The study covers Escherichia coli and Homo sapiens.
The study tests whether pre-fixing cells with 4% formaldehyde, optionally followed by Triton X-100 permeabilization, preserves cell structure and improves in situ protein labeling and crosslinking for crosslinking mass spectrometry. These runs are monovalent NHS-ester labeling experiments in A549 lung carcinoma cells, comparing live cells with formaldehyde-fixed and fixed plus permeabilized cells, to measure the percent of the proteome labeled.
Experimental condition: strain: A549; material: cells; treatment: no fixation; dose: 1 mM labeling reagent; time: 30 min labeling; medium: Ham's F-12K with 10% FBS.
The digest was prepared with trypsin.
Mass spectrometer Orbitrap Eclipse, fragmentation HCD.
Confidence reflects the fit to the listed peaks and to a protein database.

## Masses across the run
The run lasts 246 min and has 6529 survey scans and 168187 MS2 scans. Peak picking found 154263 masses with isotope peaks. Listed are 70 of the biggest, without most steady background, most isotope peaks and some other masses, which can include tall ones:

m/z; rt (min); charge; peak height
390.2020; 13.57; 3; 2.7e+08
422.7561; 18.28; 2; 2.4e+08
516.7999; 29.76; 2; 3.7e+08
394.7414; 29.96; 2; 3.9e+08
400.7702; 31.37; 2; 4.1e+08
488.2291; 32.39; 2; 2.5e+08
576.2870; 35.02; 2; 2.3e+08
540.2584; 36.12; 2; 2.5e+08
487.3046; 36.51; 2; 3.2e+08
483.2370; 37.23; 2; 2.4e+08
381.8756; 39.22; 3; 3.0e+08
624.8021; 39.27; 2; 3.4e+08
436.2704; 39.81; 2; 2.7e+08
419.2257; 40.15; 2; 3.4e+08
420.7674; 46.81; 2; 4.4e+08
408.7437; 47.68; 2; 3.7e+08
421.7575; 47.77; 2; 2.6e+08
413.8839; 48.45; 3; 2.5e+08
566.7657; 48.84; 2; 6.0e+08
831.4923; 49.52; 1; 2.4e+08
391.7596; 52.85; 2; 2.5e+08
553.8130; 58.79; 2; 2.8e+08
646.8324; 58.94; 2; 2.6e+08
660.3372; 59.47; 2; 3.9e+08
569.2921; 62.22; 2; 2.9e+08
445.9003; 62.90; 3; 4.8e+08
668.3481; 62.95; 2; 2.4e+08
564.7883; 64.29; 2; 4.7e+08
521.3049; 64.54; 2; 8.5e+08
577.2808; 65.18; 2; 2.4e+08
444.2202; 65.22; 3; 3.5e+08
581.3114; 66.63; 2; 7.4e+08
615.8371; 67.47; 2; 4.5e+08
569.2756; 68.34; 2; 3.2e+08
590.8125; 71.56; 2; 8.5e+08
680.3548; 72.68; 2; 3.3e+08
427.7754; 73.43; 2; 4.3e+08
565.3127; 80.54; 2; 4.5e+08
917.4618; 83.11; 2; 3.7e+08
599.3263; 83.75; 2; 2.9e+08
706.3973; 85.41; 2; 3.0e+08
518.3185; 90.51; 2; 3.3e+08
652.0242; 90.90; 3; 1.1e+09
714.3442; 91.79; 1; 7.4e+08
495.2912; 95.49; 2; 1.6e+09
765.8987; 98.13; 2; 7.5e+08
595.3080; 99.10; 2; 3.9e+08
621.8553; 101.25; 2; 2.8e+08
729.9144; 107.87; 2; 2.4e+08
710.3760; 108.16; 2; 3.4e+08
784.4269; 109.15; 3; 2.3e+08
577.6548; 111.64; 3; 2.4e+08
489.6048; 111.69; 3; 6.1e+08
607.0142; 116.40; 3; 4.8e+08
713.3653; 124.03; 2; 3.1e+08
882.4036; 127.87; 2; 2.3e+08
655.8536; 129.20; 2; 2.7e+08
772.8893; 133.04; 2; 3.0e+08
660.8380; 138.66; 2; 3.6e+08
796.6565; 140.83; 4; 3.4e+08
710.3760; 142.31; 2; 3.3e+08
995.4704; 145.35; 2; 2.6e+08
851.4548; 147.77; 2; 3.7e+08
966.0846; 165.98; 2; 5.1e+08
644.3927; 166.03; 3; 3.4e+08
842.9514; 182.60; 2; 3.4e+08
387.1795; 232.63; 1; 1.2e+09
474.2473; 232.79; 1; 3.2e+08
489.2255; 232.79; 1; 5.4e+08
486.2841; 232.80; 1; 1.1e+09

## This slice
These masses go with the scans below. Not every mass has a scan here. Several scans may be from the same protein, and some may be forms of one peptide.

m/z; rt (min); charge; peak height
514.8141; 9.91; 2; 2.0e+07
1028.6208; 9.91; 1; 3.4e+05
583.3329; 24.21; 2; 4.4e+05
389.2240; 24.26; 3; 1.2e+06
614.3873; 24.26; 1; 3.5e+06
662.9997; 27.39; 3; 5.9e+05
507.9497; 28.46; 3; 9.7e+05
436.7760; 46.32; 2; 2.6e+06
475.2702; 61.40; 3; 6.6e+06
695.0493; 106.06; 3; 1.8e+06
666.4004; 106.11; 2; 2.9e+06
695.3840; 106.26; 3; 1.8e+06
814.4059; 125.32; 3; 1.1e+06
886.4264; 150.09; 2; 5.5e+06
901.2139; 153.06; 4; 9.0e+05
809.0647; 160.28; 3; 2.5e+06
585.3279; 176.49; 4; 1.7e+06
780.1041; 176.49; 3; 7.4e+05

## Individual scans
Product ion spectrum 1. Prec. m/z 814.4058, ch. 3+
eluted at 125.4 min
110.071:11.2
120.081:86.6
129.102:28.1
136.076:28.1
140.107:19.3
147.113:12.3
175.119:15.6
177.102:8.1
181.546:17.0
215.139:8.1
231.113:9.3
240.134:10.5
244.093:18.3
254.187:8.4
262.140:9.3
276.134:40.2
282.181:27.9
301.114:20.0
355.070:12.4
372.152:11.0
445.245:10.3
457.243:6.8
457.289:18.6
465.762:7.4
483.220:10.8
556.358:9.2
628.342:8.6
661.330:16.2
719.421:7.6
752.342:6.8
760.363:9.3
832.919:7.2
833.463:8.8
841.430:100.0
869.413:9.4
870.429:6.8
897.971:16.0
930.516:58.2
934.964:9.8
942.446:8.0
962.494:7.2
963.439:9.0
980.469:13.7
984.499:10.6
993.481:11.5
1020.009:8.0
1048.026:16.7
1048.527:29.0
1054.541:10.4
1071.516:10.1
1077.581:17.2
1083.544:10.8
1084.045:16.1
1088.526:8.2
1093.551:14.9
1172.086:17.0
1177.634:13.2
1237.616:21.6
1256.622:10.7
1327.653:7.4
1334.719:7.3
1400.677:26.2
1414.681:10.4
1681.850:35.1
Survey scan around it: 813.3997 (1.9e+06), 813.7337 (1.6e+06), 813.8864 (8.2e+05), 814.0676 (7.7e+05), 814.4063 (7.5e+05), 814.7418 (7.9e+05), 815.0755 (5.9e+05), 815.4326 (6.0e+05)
Assigned peaks: 147.113 y1 +K | 457.289 y4 +GRP | 556.358 y5 +V | 719.421 y6 +Y | 833.463 y7 +N | 930.516 y8 +P | 465.762 y8(2+) | 1077.581 y9 +F | 1237.616 y10 +C[Carbamidomethyl] | 1400.677 y11 +Y | 1681.850 y13 +PK[Propionyl] | 841.430 y13(2+) | 897.971 y14(2+) +I | 1048.026 y17(2+) +GDQ | 1083.544 y18(2+) +A | 276.134 b3 +AGF | 760.363 b8 | 129.102 y1-H2O | 457.243 y8-NH3(2+) | 832.919 y13-NH3(2+) | 244.093 int(DQ) | 254.187 int(PK[Propionyl]-CO) | 282.181 int(PK[Propionyl]) | 301.114 int(GDQ) | 372.152 int(AGDQ) | 445.245 int(PK[Propionyl]Y) | 752.342 int(PK[Propionyl]YC[Carbamidomethyl]F) | 120.081 imm(F) | 136.076 imm(Y) | 1048.527 y17(2+) 13C | 1084.045 y18(2+) 13C
Potential peptides:
#1 AGFAGDQIPK[Propionyl]YC[Carbamidomethyl]FPNYVGRPK (prob. 85%)

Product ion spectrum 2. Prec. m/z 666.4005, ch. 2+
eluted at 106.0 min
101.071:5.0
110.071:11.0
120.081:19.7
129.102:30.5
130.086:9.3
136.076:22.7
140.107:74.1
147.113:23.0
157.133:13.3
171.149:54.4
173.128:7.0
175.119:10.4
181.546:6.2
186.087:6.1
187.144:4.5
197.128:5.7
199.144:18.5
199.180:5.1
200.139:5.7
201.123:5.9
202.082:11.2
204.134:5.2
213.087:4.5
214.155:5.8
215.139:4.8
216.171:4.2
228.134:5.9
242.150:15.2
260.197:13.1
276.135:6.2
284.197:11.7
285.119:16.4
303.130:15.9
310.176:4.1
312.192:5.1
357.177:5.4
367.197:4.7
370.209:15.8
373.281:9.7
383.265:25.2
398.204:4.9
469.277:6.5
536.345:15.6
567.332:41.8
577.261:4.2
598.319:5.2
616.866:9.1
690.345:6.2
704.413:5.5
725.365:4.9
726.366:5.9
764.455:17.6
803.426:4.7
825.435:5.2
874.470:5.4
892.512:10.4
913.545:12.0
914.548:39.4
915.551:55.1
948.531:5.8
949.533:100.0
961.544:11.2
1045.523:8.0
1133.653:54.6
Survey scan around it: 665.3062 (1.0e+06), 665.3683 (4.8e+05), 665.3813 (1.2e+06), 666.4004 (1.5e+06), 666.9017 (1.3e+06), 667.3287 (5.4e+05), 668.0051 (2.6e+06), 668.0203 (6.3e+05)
Assigned peaks: 147.113 y1 +K | 260.197 y2 +L | 373.281 y3 +L | 536.345 y4 +Y | 764.455 y6 +VE | 892.512 y7 +Q | 949.533 y8 +G | 1133.653 y9 +K[Propionyl] | 567.332 y9(2+) | 616.866 y10(2+) +V | 199.144 b2 +VV | 383.265 b3 +K[Propionyl] | 129.102 y1-H2O | 130.086 y1-NH3 | 171.149 a2 | 186.087 int(GQ) | 200.139 int(QV-CO) | 214.155 int(K[Propionyl]G-CO) | 228.134 int(QV) | 242.150 int(K[Propionyl]G) | 284.197 int(VK[Propionyl]) | 357.177 int(QVE) | 370.209 int(K[Propionyl]GQ) | 469.277 int(VK[Propionyl]GQ) | 101.071 imm(Q) | 136.076 imm(Y)
Potential peptides:
#1 VVK[Propionyl]GQVEYLLK (prob. 90%)

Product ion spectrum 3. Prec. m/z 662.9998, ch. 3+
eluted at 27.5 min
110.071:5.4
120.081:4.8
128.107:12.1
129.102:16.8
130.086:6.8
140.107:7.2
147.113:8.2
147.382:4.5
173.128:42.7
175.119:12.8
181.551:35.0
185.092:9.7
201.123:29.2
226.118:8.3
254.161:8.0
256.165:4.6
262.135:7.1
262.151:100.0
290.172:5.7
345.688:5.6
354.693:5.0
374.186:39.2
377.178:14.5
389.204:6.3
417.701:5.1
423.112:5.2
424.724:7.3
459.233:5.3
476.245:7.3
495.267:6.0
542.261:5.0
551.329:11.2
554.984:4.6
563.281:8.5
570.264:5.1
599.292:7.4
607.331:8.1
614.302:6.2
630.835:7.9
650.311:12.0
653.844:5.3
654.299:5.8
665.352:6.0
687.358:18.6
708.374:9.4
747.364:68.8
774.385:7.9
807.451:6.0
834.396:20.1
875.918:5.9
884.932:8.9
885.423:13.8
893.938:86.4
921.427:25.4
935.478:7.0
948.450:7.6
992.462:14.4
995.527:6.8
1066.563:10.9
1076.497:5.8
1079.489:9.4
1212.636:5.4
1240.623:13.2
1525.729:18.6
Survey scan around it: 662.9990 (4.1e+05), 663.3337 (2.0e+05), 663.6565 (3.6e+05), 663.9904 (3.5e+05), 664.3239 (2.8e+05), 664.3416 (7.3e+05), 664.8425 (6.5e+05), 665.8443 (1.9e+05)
Assigned peaks: 175.119 y1 +R | 262.151 y2 +S | 377.178 y3 +N[Deamidated] | 476.245 y4 +V | 563.281 y5 +S | 650.311 y6 +S | 747.364 y7 +P | 374.186 y7(2+) | 834.396 y8 +S | 417.701 y8(2+) | 921.427 y9 +S | 992.462 y10 +A | 1079.489 y11 +S | 893.938 y17(2+) | 201.123 b2 +VT | 551.329 b5 +PRP | 807.451 b7 +QQ | 995.527 b9 +TS | 1066.563 b10 +A | 1240.623 b12 +SS | 884.932 y17-H2O(2+) | 885.423 y17-NH3(2+) | 173.128 a2 | 1212.636 a12 | 185.092 int(SP) | 226.118 int(PQ) | 254.161 int(PR) | 607.331 int(PRPQQ) | 708.374 int(PRPQQT)
Potential peptides:
#1 VTPRPQQTSASSPSSVN[Deamidated]SR (prob. 99%)

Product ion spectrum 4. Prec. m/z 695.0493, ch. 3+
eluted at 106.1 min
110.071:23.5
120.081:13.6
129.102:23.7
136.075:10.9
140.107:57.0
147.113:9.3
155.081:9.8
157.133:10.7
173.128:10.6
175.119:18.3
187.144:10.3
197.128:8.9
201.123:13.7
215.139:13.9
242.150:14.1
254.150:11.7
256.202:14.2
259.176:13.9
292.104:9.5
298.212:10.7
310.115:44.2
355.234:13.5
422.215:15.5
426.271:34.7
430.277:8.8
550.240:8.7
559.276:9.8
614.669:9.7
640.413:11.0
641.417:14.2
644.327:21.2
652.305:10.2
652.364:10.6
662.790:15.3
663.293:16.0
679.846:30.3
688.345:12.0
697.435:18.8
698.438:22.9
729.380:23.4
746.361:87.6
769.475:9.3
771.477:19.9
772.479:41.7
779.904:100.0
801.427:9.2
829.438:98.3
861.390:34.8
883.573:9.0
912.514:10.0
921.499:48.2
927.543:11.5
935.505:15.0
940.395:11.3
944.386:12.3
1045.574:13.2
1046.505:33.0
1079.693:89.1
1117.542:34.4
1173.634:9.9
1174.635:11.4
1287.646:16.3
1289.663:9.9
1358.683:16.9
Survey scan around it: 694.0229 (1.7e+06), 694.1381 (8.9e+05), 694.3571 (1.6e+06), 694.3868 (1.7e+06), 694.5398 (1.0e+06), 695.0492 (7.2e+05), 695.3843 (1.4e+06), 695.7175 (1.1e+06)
Assigned peaks: 175.119 y1 +R | 550.240 y4 +QC[Carbamidomethyl]S | 746.361 y6 +PV | 861.390 y7 +D | 1046.505 y9 +GK | 1117.542 y10 +A | 559.276 y10(2+) | 1287.646 y12 +GL | 644.327 y12(2+) | 1358.683 y13 +A | 679.846 y13(2+) | 729.380 y14(2+) +V | 779.904 y15(2+) +T | 829.438 y16(2+) +V | 921.499 y17(2+) +K[Propionyl] | 614.669 y17(3+) | 652.364 y18(3+) +I | 242.150 b3 +AGI | 426.271 b4 +K[Propionyl] | 173.128 int(VT-CO) | 197.128 int(PV) | 201.123 int(VT) | 298.212 int(IK[Propionyl]) | 355.234 int(GIK[Propionyl])
Potential peptides:
#1 AGIK[Propionyl]VTVAGLAGKDPVQC[Carbamidomethyl]SR (prob. 90%)

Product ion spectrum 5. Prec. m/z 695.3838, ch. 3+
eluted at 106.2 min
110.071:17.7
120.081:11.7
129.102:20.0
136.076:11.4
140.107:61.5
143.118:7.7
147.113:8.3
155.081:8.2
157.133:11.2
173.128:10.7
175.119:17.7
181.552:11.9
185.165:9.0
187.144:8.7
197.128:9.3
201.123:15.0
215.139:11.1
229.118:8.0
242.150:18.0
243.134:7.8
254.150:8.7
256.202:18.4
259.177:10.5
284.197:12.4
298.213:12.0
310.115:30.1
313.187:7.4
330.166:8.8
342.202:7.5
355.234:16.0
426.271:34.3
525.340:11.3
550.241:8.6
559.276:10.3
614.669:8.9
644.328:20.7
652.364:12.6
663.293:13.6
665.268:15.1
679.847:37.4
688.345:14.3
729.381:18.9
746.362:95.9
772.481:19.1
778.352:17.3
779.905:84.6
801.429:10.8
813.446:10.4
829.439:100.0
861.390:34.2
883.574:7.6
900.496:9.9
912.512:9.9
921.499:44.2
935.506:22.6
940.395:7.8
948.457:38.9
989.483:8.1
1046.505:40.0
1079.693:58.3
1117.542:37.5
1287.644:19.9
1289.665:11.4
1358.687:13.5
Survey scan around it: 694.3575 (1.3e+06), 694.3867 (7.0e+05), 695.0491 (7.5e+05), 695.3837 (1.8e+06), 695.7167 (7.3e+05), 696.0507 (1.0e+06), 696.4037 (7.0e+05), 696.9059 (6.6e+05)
Assigned peaks: 175.119 y1 +R | 550.241 y4 +QC[Carbamidomethyl]S | 746.362 y6 +PV | 861.390 y7 +D | 989.483 y8 +K | 1046.505 y9 +G | 1117.542 y10 +A | 559.276 y10(2+) | 1287.644 y12 +GL | 644.328 y12(2+) | 1358.687 y13 +A | 679.847 y13(2+) | 729.381 y14(2+) +V | 779.905 y15(2+) +T | 829.439 y16(2+) +V | 921.499 y17(2+) +K[Propionyl] | 614.669 y17(3+) | 652.364 y18(3+) +I | 242.150 b3 +AGI | 426.271 b4 +K[Propionyl] | 525.340 b5 +V | 173.128 int(VT-CO) | 197.128 int(PV) | 201.123 int(VT) | 256.202 int(K[Propionyl]V-CO) | 284.197 int(K[Propionyl]V) | 298.213 int(IK[Propionyl]) | 313.187 int(AGLA) | 355.234 int(GIK[Propionyl])
Potential peptides:
#1 AGIK[Propionyl]VTVAGLAGKDPVQC[Carbamidomethyl]SR as its M+1 isotope (prob. 90%)

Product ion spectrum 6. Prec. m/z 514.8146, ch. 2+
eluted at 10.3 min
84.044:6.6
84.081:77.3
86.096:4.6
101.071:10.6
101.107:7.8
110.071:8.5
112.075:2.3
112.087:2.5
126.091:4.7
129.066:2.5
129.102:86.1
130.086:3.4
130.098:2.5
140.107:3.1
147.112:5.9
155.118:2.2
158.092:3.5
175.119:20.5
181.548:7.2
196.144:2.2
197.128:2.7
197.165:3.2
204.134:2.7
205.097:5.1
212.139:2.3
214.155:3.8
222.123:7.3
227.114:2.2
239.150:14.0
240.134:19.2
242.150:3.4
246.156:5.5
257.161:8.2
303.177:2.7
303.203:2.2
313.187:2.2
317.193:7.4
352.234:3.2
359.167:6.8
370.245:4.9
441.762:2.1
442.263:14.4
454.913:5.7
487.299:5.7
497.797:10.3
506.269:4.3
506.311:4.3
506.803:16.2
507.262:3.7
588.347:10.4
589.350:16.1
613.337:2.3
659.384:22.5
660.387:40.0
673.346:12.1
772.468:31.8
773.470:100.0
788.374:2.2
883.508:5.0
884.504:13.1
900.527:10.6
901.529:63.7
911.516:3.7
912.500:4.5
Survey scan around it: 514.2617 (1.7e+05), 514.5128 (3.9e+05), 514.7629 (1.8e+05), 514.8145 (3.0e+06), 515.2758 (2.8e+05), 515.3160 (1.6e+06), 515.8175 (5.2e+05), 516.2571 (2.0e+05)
Assigned peaks: 175.119 y1 +R | 303.177 y2 +Q | 659.384 y5 +IDK | 772.468 y6 +I | 900.527 y8 +GA | 257.161 b3 +KGA | 370.245 b4 +I | 158.092 y1-NH3 | 883.508 y8-NH3 | 441.762 y8-H2O(2+) | 239.150 b3-H2O | 240.134 b3-NH3 | 352.234 b4-H2O | 101.107 a1 | 242.150 int(GAI) | 84.044 imm(Q-NH3) | 84.081 imm(K-NH3) | 86.096 imm(L/I) | 101.071 imm(Q) | 112.087 imm(R-NH3)
Potential peptides:
#1 KGAIIDKQR (prob. 95%)

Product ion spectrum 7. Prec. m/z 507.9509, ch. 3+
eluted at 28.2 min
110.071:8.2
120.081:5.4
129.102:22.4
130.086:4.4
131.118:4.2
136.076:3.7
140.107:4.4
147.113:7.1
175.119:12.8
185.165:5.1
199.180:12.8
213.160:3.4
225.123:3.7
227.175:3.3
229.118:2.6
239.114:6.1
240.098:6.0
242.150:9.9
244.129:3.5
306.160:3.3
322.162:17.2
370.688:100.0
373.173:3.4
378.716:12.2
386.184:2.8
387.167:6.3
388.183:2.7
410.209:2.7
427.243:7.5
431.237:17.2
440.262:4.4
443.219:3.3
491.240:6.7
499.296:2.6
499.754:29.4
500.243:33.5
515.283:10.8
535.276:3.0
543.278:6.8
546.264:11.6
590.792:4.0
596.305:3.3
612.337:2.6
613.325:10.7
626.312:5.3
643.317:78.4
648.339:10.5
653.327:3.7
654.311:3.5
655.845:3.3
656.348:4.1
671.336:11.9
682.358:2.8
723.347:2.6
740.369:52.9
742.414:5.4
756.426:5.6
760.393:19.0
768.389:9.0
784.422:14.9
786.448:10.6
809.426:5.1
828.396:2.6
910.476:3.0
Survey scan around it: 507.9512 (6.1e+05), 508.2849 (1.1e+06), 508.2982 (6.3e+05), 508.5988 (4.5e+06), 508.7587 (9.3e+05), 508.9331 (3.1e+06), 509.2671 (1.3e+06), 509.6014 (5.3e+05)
Assigned peaks: 147.113 y1 +K | 809.426 y7 | 648.339 y12(2+) | 227.175 b2 +LI | 129.102 y1-H2O | 130.086 y1-NH3 | 199.180 a2 | 110.071 imm(H)
Potential peptides:
#1 LITSQAVHVTTHSK (prob. 60%)
Likely co-fragmented peptide: QQFLGHMR [z=2] - 175.119 y1 | 306.160 y2 | 443.219 y3 | 500.243 y4 | 613.325 y5 | 760.393 y6

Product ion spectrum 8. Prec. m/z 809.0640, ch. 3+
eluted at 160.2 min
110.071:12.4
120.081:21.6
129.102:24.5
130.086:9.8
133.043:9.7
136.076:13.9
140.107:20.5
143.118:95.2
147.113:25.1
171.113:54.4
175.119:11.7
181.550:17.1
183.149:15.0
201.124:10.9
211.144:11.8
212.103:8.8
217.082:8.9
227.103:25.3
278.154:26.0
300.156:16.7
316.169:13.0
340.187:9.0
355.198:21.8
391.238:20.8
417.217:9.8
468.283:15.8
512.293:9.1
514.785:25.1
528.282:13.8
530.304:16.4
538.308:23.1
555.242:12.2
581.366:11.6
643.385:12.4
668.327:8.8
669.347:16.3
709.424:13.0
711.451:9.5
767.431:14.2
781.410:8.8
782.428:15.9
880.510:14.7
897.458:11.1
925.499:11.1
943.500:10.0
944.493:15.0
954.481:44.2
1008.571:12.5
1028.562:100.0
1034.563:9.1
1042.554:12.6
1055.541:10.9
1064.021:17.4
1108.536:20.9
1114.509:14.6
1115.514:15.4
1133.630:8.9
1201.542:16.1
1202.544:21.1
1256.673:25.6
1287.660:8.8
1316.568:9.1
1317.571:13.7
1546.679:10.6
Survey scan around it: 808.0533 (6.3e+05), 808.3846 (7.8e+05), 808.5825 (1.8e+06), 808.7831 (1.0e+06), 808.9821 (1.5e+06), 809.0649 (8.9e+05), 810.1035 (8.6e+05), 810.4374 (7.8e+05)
Assigned peaks: 147.113 y1 +K | 278.154 y2 +M | 391.238 y3 +L | 538.308 y4 +F | 669.347 y5 +M | 782.428 y6 +L | 897.458 y7 +D | 954.481 y8 +G | 1114.509 y9 +C[Carbamidomethyl] | 1201.542 y10 +S | 1316.568 y11 +D | 171.113 b2 +GL | 300.156 b3 +E | 767.431 b7 | 880.510 b8 +I | 1008.571 b10 +GA | 129.102 y1-H2O | 130.086 y1-NH3 | 143.118 a2 | 340.187 int(LEP) | 355.198 int(PEK) | 468.283 int(PEKI) | 581.366 int(PEKII) | 120.081 imm(F) | 133.043 imm(C(cam)) | 1115.514 y9 13C | 1202.544 y10 13C | 1317.571 y11 13C
Potential peptides:
#1 GLEPEKIIGATDSC[Carbamidomethyl]GDLMFLMK (prob. 99%)

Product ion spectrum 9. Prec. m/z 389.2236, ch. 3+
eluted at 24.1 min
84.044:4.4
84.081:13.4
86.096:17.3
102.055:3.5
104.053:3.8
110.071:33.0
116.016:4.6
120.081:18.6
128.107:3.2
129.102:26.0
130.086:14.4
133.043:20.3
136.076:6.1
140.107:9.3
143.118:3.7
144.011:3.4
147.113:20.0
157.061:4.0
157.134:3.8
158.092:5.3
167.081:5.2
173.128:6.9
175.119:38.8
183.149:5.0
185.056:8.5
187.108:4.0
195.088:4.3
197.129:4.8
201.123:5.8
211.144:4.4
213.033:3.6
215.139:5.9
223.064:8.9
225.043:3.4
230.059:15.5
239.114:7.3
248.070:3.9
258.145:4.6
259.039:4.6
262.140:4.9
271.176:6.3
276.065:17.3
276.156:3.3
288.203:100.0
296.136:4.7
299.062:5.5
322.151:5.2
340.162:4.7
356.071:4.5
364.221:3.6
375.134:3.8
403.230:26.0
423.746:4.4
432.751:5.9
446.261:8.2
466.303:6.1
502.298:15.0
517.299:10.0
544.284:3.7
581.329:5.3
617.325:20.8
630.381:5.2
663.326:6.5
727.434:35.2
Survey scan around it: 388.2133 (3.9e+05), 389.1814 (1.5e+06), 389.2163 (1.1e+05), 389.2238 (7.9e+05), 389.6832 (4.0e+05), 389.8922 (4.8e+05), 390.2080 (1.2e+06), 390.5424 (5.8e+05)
Assigned peaks: 147.113 y1 +K | 262.140 y2 +D | 446.261 y3 +K[Propionyl] | 517.299 y4 +A | 630.381 y5 +L | 727.434 y6 +P | 364.221 y6(2+) | 432.751 y7(2+) +H | 201.123 b2 +VT | 129.102 y1-H2O | 130.086 y1-NH3 | 423.746 y7-H2O(2+) | 173.128 a2 | 322.151 int(TTH-H2O) | 340.162 int(TTH) | 466.303 int(PLAK[Propionyl]) | 581.329 int(PLAK[Propionyl]D) | 84.081 imm(K-NH3) | 86.096 imm(L/I) | 110.071 imm(H)
Potential peptides:
#1 VTTHPLAK[Propionyl]DK (prob. 90%)

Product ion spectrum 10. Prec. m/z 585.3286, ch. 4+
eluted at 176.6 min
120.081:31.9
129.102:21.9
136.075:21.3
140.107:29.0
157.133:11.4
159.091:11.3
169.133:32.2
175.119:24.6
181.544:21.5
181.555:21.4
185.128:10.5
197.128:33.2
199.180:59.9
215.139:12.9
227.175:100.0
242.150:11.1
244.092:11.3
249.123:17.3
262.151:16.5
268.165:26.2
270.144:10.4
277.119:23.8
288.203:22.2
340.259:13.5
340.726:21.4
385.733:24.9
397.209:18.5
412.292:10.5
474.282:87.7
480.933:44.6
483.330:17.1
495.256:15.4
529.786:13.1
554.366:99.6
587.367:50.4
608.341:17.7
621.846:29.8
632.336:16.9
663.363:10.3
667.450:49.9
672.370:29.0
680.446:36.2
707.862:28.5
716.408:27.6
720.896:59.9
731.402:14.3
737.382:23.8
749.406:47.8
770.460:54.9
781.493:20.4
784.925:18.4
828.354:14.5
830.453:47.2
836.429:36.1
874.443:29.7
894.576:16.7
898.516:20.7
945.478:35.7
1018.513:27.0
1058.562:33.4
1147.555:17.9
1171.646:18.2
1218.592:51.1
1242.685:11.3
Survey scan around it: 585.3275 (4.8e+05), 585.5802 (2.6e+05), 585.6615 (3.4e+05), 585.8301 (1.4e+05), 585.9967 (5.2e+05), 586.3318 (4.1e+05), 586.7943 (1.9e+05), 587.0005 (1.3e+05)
Assigned peaks: 495.256 y5 | 608.341 y6 +I | 737.382 y7 +E | 874.443 y8 +H | 945.478 y9 +A | 1058.562 y10 +L | 529.786 y10(2+) | 1171.646 y11 +L | 1242.685 y12 +A | 621.846 y12(2+) | 672.370 y13(2+) +T | 720.896 y14(2+) +P | 480.933 y14(3+) | 749.406 y15(2+) +G | 784.925 y16(2+) +A | 836.429 y17(2+) +C | 412.292 b4 | 483.330 b5 +A | 554.366 b6 +A | 667.450 b7 +I | 770.460 b8 +C | 385.733 b8(2+) | 898.516 b10 +AG | 731.402 b23(3+) | 129.102 y1-H2O | 663.363 y13-H2O(2+) | 157.133 int(IA-CO) | 185.128 int(IA) | 199.180 int(LI-CO) | 227.175 int(LI) | 270.144 int(PTA) | 120.081 imm(F)
Potential peptides:
#1 KGLIAAICAGPTALLAHEIGFGSK (prob. 99%)

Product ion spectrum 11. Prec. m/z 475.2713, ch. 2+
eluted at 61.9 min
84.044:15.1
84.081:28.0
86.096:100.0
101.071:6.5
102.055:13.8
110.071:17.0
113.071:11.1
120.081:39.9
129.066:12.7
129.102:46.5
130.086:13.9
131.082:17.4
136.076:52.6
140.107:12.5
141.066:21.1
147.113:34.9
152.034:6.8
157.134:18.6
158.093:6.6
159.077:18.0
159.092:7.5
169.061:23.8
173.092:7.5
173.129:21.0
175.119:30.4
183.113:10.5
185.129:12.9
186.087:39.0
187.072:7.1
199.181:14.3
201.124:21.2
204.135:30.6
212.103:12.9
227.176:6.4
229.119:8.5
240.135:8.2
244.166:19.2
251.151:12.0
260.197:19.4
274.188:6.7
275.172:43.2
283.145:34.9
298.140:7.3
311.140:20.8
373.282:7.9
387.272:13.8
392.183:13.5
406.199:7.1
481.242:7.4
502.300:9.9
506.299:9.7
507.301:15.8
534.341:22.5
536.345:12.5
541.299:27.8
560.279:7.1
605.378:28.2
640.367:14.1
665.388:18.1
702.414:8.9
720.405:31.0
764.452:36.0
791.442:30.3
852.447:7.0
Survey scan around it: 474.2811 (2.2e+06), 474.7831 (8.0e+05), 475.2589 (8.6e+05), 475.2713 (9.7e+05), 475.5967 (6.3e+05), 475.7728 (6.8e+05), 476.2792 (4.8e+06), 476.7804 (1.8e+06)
Against scan 2, this peptide measures about 382.26 Da lighter. Shared peaks include scan 2's y1, y2, y3, y4 and y6.
Assigned peaks: 147.113 y1 +K | 260.197 y2 +L | 373.282 y3 +L | 536.345 y4 +Y | 665.388 y5 +E | 764.452 y6 +V | 186.087 b2 +GQ | 129.102 y1-H2O | 130.086 y1-NH3 | 169.061 b2-NH3 | 158.093 a2 | 392.183 int(VEY) | 406.199 int(EYL) | 84.044 imm(E-H2O) | 84.081 imm(K-NH3) | 86.096 imm(L/I) | 101.071 imm(Q) | 102.055 imm(E) | 136.076 imm(Y)
Potential peptides:
#1 GQVEYLLK (prob. 99%)

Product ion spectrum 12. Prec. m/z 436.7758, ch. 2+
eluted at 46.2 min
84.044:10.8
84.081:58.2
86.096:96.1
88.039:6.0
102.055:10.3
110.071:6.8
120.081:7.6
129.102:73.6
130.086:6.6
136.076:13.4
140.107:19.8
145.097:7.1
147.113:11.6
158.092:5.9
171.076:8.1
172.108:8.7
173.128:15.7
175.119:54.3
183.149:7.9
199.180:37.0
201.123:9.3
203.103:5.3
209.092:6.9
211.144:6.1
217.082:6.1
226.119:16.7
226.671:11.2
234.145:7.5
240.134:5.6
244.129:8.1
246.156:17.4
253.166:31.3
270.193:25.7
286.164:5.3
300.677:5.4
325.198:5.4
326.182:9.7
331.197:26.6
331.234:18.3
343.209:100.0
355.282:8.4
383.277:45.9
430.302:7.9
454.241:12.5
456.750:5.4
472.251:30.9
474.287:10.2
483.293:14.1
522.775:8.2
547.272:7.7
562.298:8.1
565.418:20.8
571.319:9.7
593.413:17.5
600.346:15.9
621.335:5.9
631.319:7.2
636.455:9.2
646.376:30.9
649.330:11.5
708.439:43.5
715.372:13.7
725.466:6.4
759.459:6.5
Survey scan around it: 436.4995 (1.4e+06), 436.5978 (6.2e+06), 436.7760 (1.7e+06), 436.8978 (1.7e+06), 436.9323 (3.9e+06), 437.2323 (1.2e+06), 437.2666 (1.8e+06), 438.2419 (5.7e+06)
Assigned peaks: 147.113 y1 +K | 331.234 y2 +K[Propionyl] | 430.302 y3 +V | 646.376 y5 +SE | 759.459 y6 +L | 129.102 y1-H2O | 130.086 y1-NH3 | 199.180 a2 | 84.044 imm(E-H2O) | 84.081 imm(K-NH3) | 86.096 imm(L/I) | 102.055 imm(E)
Potential peptides:
#1 LLSEVK[Propionyl]K (prob. 70%)

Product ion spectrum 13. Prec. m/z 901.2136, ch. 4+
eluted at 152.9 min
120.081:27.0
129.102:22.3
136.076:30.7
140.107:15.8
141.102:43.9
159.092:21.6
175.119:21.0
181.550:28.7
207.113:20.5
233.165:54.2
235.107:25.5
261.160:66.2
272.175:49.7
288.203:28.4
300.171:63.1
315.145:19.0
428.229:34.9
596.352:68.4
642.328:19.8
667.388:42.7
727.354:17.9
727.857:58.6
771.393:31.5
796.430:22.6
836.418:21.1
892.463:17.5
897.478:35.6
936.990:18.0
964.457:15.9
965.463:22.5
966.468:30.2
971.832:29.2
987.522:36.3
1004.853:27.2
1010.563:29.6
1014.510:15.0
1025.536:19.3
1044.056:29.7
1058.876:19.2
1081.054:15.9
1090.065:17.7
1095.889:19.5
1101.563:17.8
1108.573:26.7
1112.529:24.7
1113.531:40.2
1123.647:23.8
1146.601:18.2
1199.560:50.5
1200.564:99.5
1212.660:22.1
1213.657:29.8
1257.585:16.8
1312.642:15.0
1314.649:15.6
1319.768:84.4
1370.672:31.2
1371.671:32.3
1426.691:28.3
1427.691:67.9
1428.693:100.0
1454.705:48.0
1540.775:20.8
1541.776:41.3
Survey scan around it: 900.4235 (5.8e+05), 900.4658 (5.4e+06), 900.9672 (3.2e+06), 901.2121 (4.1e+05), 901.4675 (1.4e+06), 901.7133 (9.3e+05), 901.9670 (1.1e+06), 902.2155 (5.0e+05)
Assigned peaks: 175.119 y1 +R | 272.175 y2 +P | 596.352 y5 +PLN | 667.388 y6 +A | 796.430 y7 +E | 897.478 y8 +T | 1010.563 y9 +L | 1123.647 y10 +L | 1319.768 y12 +PV | 1025.536 y18(2+) | 1058.876 y27(3+) | 1101.563 y28(3+) +Q | 300.171 b2 +IW | 428.229 b3 +Q | 892.463 y16-H2O(2+) | 1081.054 y19-NH3(2+) | 120.081 imm(F) | 136.076 imm(Y) | 159.092 imm(W)
Potential peptides:
#1 IWQYVYSKDQLQTFSEEHPVLLTEAPLNPR (prob. 90%)

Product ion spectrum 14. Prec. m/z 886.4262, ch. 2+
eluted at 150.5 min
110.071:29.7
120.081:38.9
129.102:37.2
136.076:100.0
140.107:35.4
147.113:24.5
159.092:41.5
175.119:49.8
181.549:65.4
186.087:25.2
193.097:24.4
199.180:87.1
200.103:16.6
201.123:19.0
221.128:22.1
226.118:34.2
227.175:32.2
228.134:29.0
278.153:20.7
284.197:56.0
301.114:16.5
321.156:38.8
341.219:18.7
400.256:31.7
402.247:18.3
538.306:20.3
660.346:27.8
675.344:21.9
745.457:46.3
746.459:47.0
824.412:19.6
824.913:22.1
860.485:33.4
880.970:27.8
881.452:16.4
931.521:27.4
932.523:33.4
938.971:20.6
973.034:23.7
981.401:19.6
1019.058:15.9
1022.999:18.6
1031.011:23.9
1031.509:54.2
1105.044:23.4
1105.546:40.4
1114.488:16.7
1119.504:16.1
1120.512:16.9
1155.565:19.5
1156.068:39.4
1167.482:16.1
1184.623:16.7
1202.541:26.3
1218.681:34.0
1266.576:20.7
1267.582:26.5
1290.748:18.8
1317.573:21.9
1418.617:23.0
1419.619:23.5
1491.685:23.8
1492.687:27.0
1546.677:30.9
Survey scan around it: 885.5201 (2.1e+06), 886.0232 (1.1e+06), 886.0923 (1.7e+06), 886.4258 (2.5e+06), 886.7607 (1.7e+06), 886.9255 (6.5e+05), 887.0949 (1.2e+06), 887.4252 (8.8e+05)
Compared with scan 8, the neutral mass is about 653.33 Da lighter. Recurring here: that scan's y1, y2 and y4. Moved by the same mass: that scan's b8 to 227.175 (b2 here).
Assigned peaks: 147.113 y1 +K | 278.153 y2 +M | 538.306 y4 +FL | 227.175 b2 +II | 284.197 b3 +G | 129.102 y1-H2O | 199.180 a2 | 120.081 imm(F)
Potential peptides:
#1 IIGATDSC[Carbamidomethyl]GDLMFLMK (prob. 90%)

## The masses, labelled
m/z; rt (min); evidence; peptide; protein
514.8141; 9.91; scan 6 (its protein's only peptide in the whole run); KGAIIDKQR; ung (rests on one peptide)
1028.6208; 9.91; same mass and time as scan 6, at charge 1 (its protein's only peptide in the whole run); KGAIIDKQR; ung (rests on one peptide)
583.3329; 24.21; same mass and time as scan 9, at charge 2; VTTHPLAK[Propionyl]DK; PARK7
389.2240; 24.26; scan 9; VTTHPLAK[Propionyl]DK; PARK7
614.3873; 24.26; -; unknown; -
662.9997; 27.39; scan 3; VTPRPQQTSASSPSSVN[Deamidated]SR; MTUS1
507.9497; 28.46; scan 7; LITSQAVHVTTHSK (uncertain); MTUS1, if the peptide is right
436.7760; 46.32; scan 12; LLSEVK[Propionyl]K (uncertain); ACTR1A (or a close relative), if the peptide is right
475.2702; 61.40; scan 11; GQVEYLLK; CBX5
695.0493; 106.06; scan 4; AGIK[Propionyl]VTVAGLAGKDPVQC[Carbamidomethyl]SR; PARK7
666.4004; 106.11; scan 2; VVK[Propionyl]GQVEYLLK; CBX5
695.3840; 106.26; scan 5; AGIK[Propionyl]VTVAGLAGKDPVQC[Carbamidomethyl]SR as its M+1 isotope; PARK7
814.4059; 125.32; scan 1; AGFAGDQIPK[Propionyl]YC[Carbamidomethyl]FPNYVGRPK; ACTR1A (or a close relative)
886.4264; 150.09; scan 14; IIGATDSC[Carbamidomethyl]GDLMFLMK; CBX5
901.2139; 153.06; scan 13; IWQYVYSKDQLQTFSEEHPVLLTEAPLNPR; ACTR1A
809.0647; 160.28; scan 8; GLEPEKIIGATDSC[Carbamidomethyl]GDLMFLMK; CBX5
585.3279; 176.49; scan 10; KGLIAAICAGPTALLAHEIGFGSK; PARK7
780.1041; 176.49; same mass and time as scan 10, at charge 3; KGLIAAICAGPTALLAHEIGFGSK; PARK7

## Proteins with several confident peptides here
- Scans 1 and 13: 2 peptides of Alpha-centractin (ACTR1A, P61163). These scans cover residues 23-43 and 89-118 of its 376 residues. 1 of the peptides could also come from a close relative. Scan 12 may belong here too.
- Scans 2, 8, 11 and 14: 4 peptides of Chromobox protein homolog 5 (CBX5, P45973). These scans cover residues 30-40 and 120-141 of its 191 residues.
- Scans 4, 5, 9 and 10: 3 peptides of Parkinson disease protein 7 (PARK7, Q99497). These scans cover residues 29-48 and 99-132 of its 189 residues.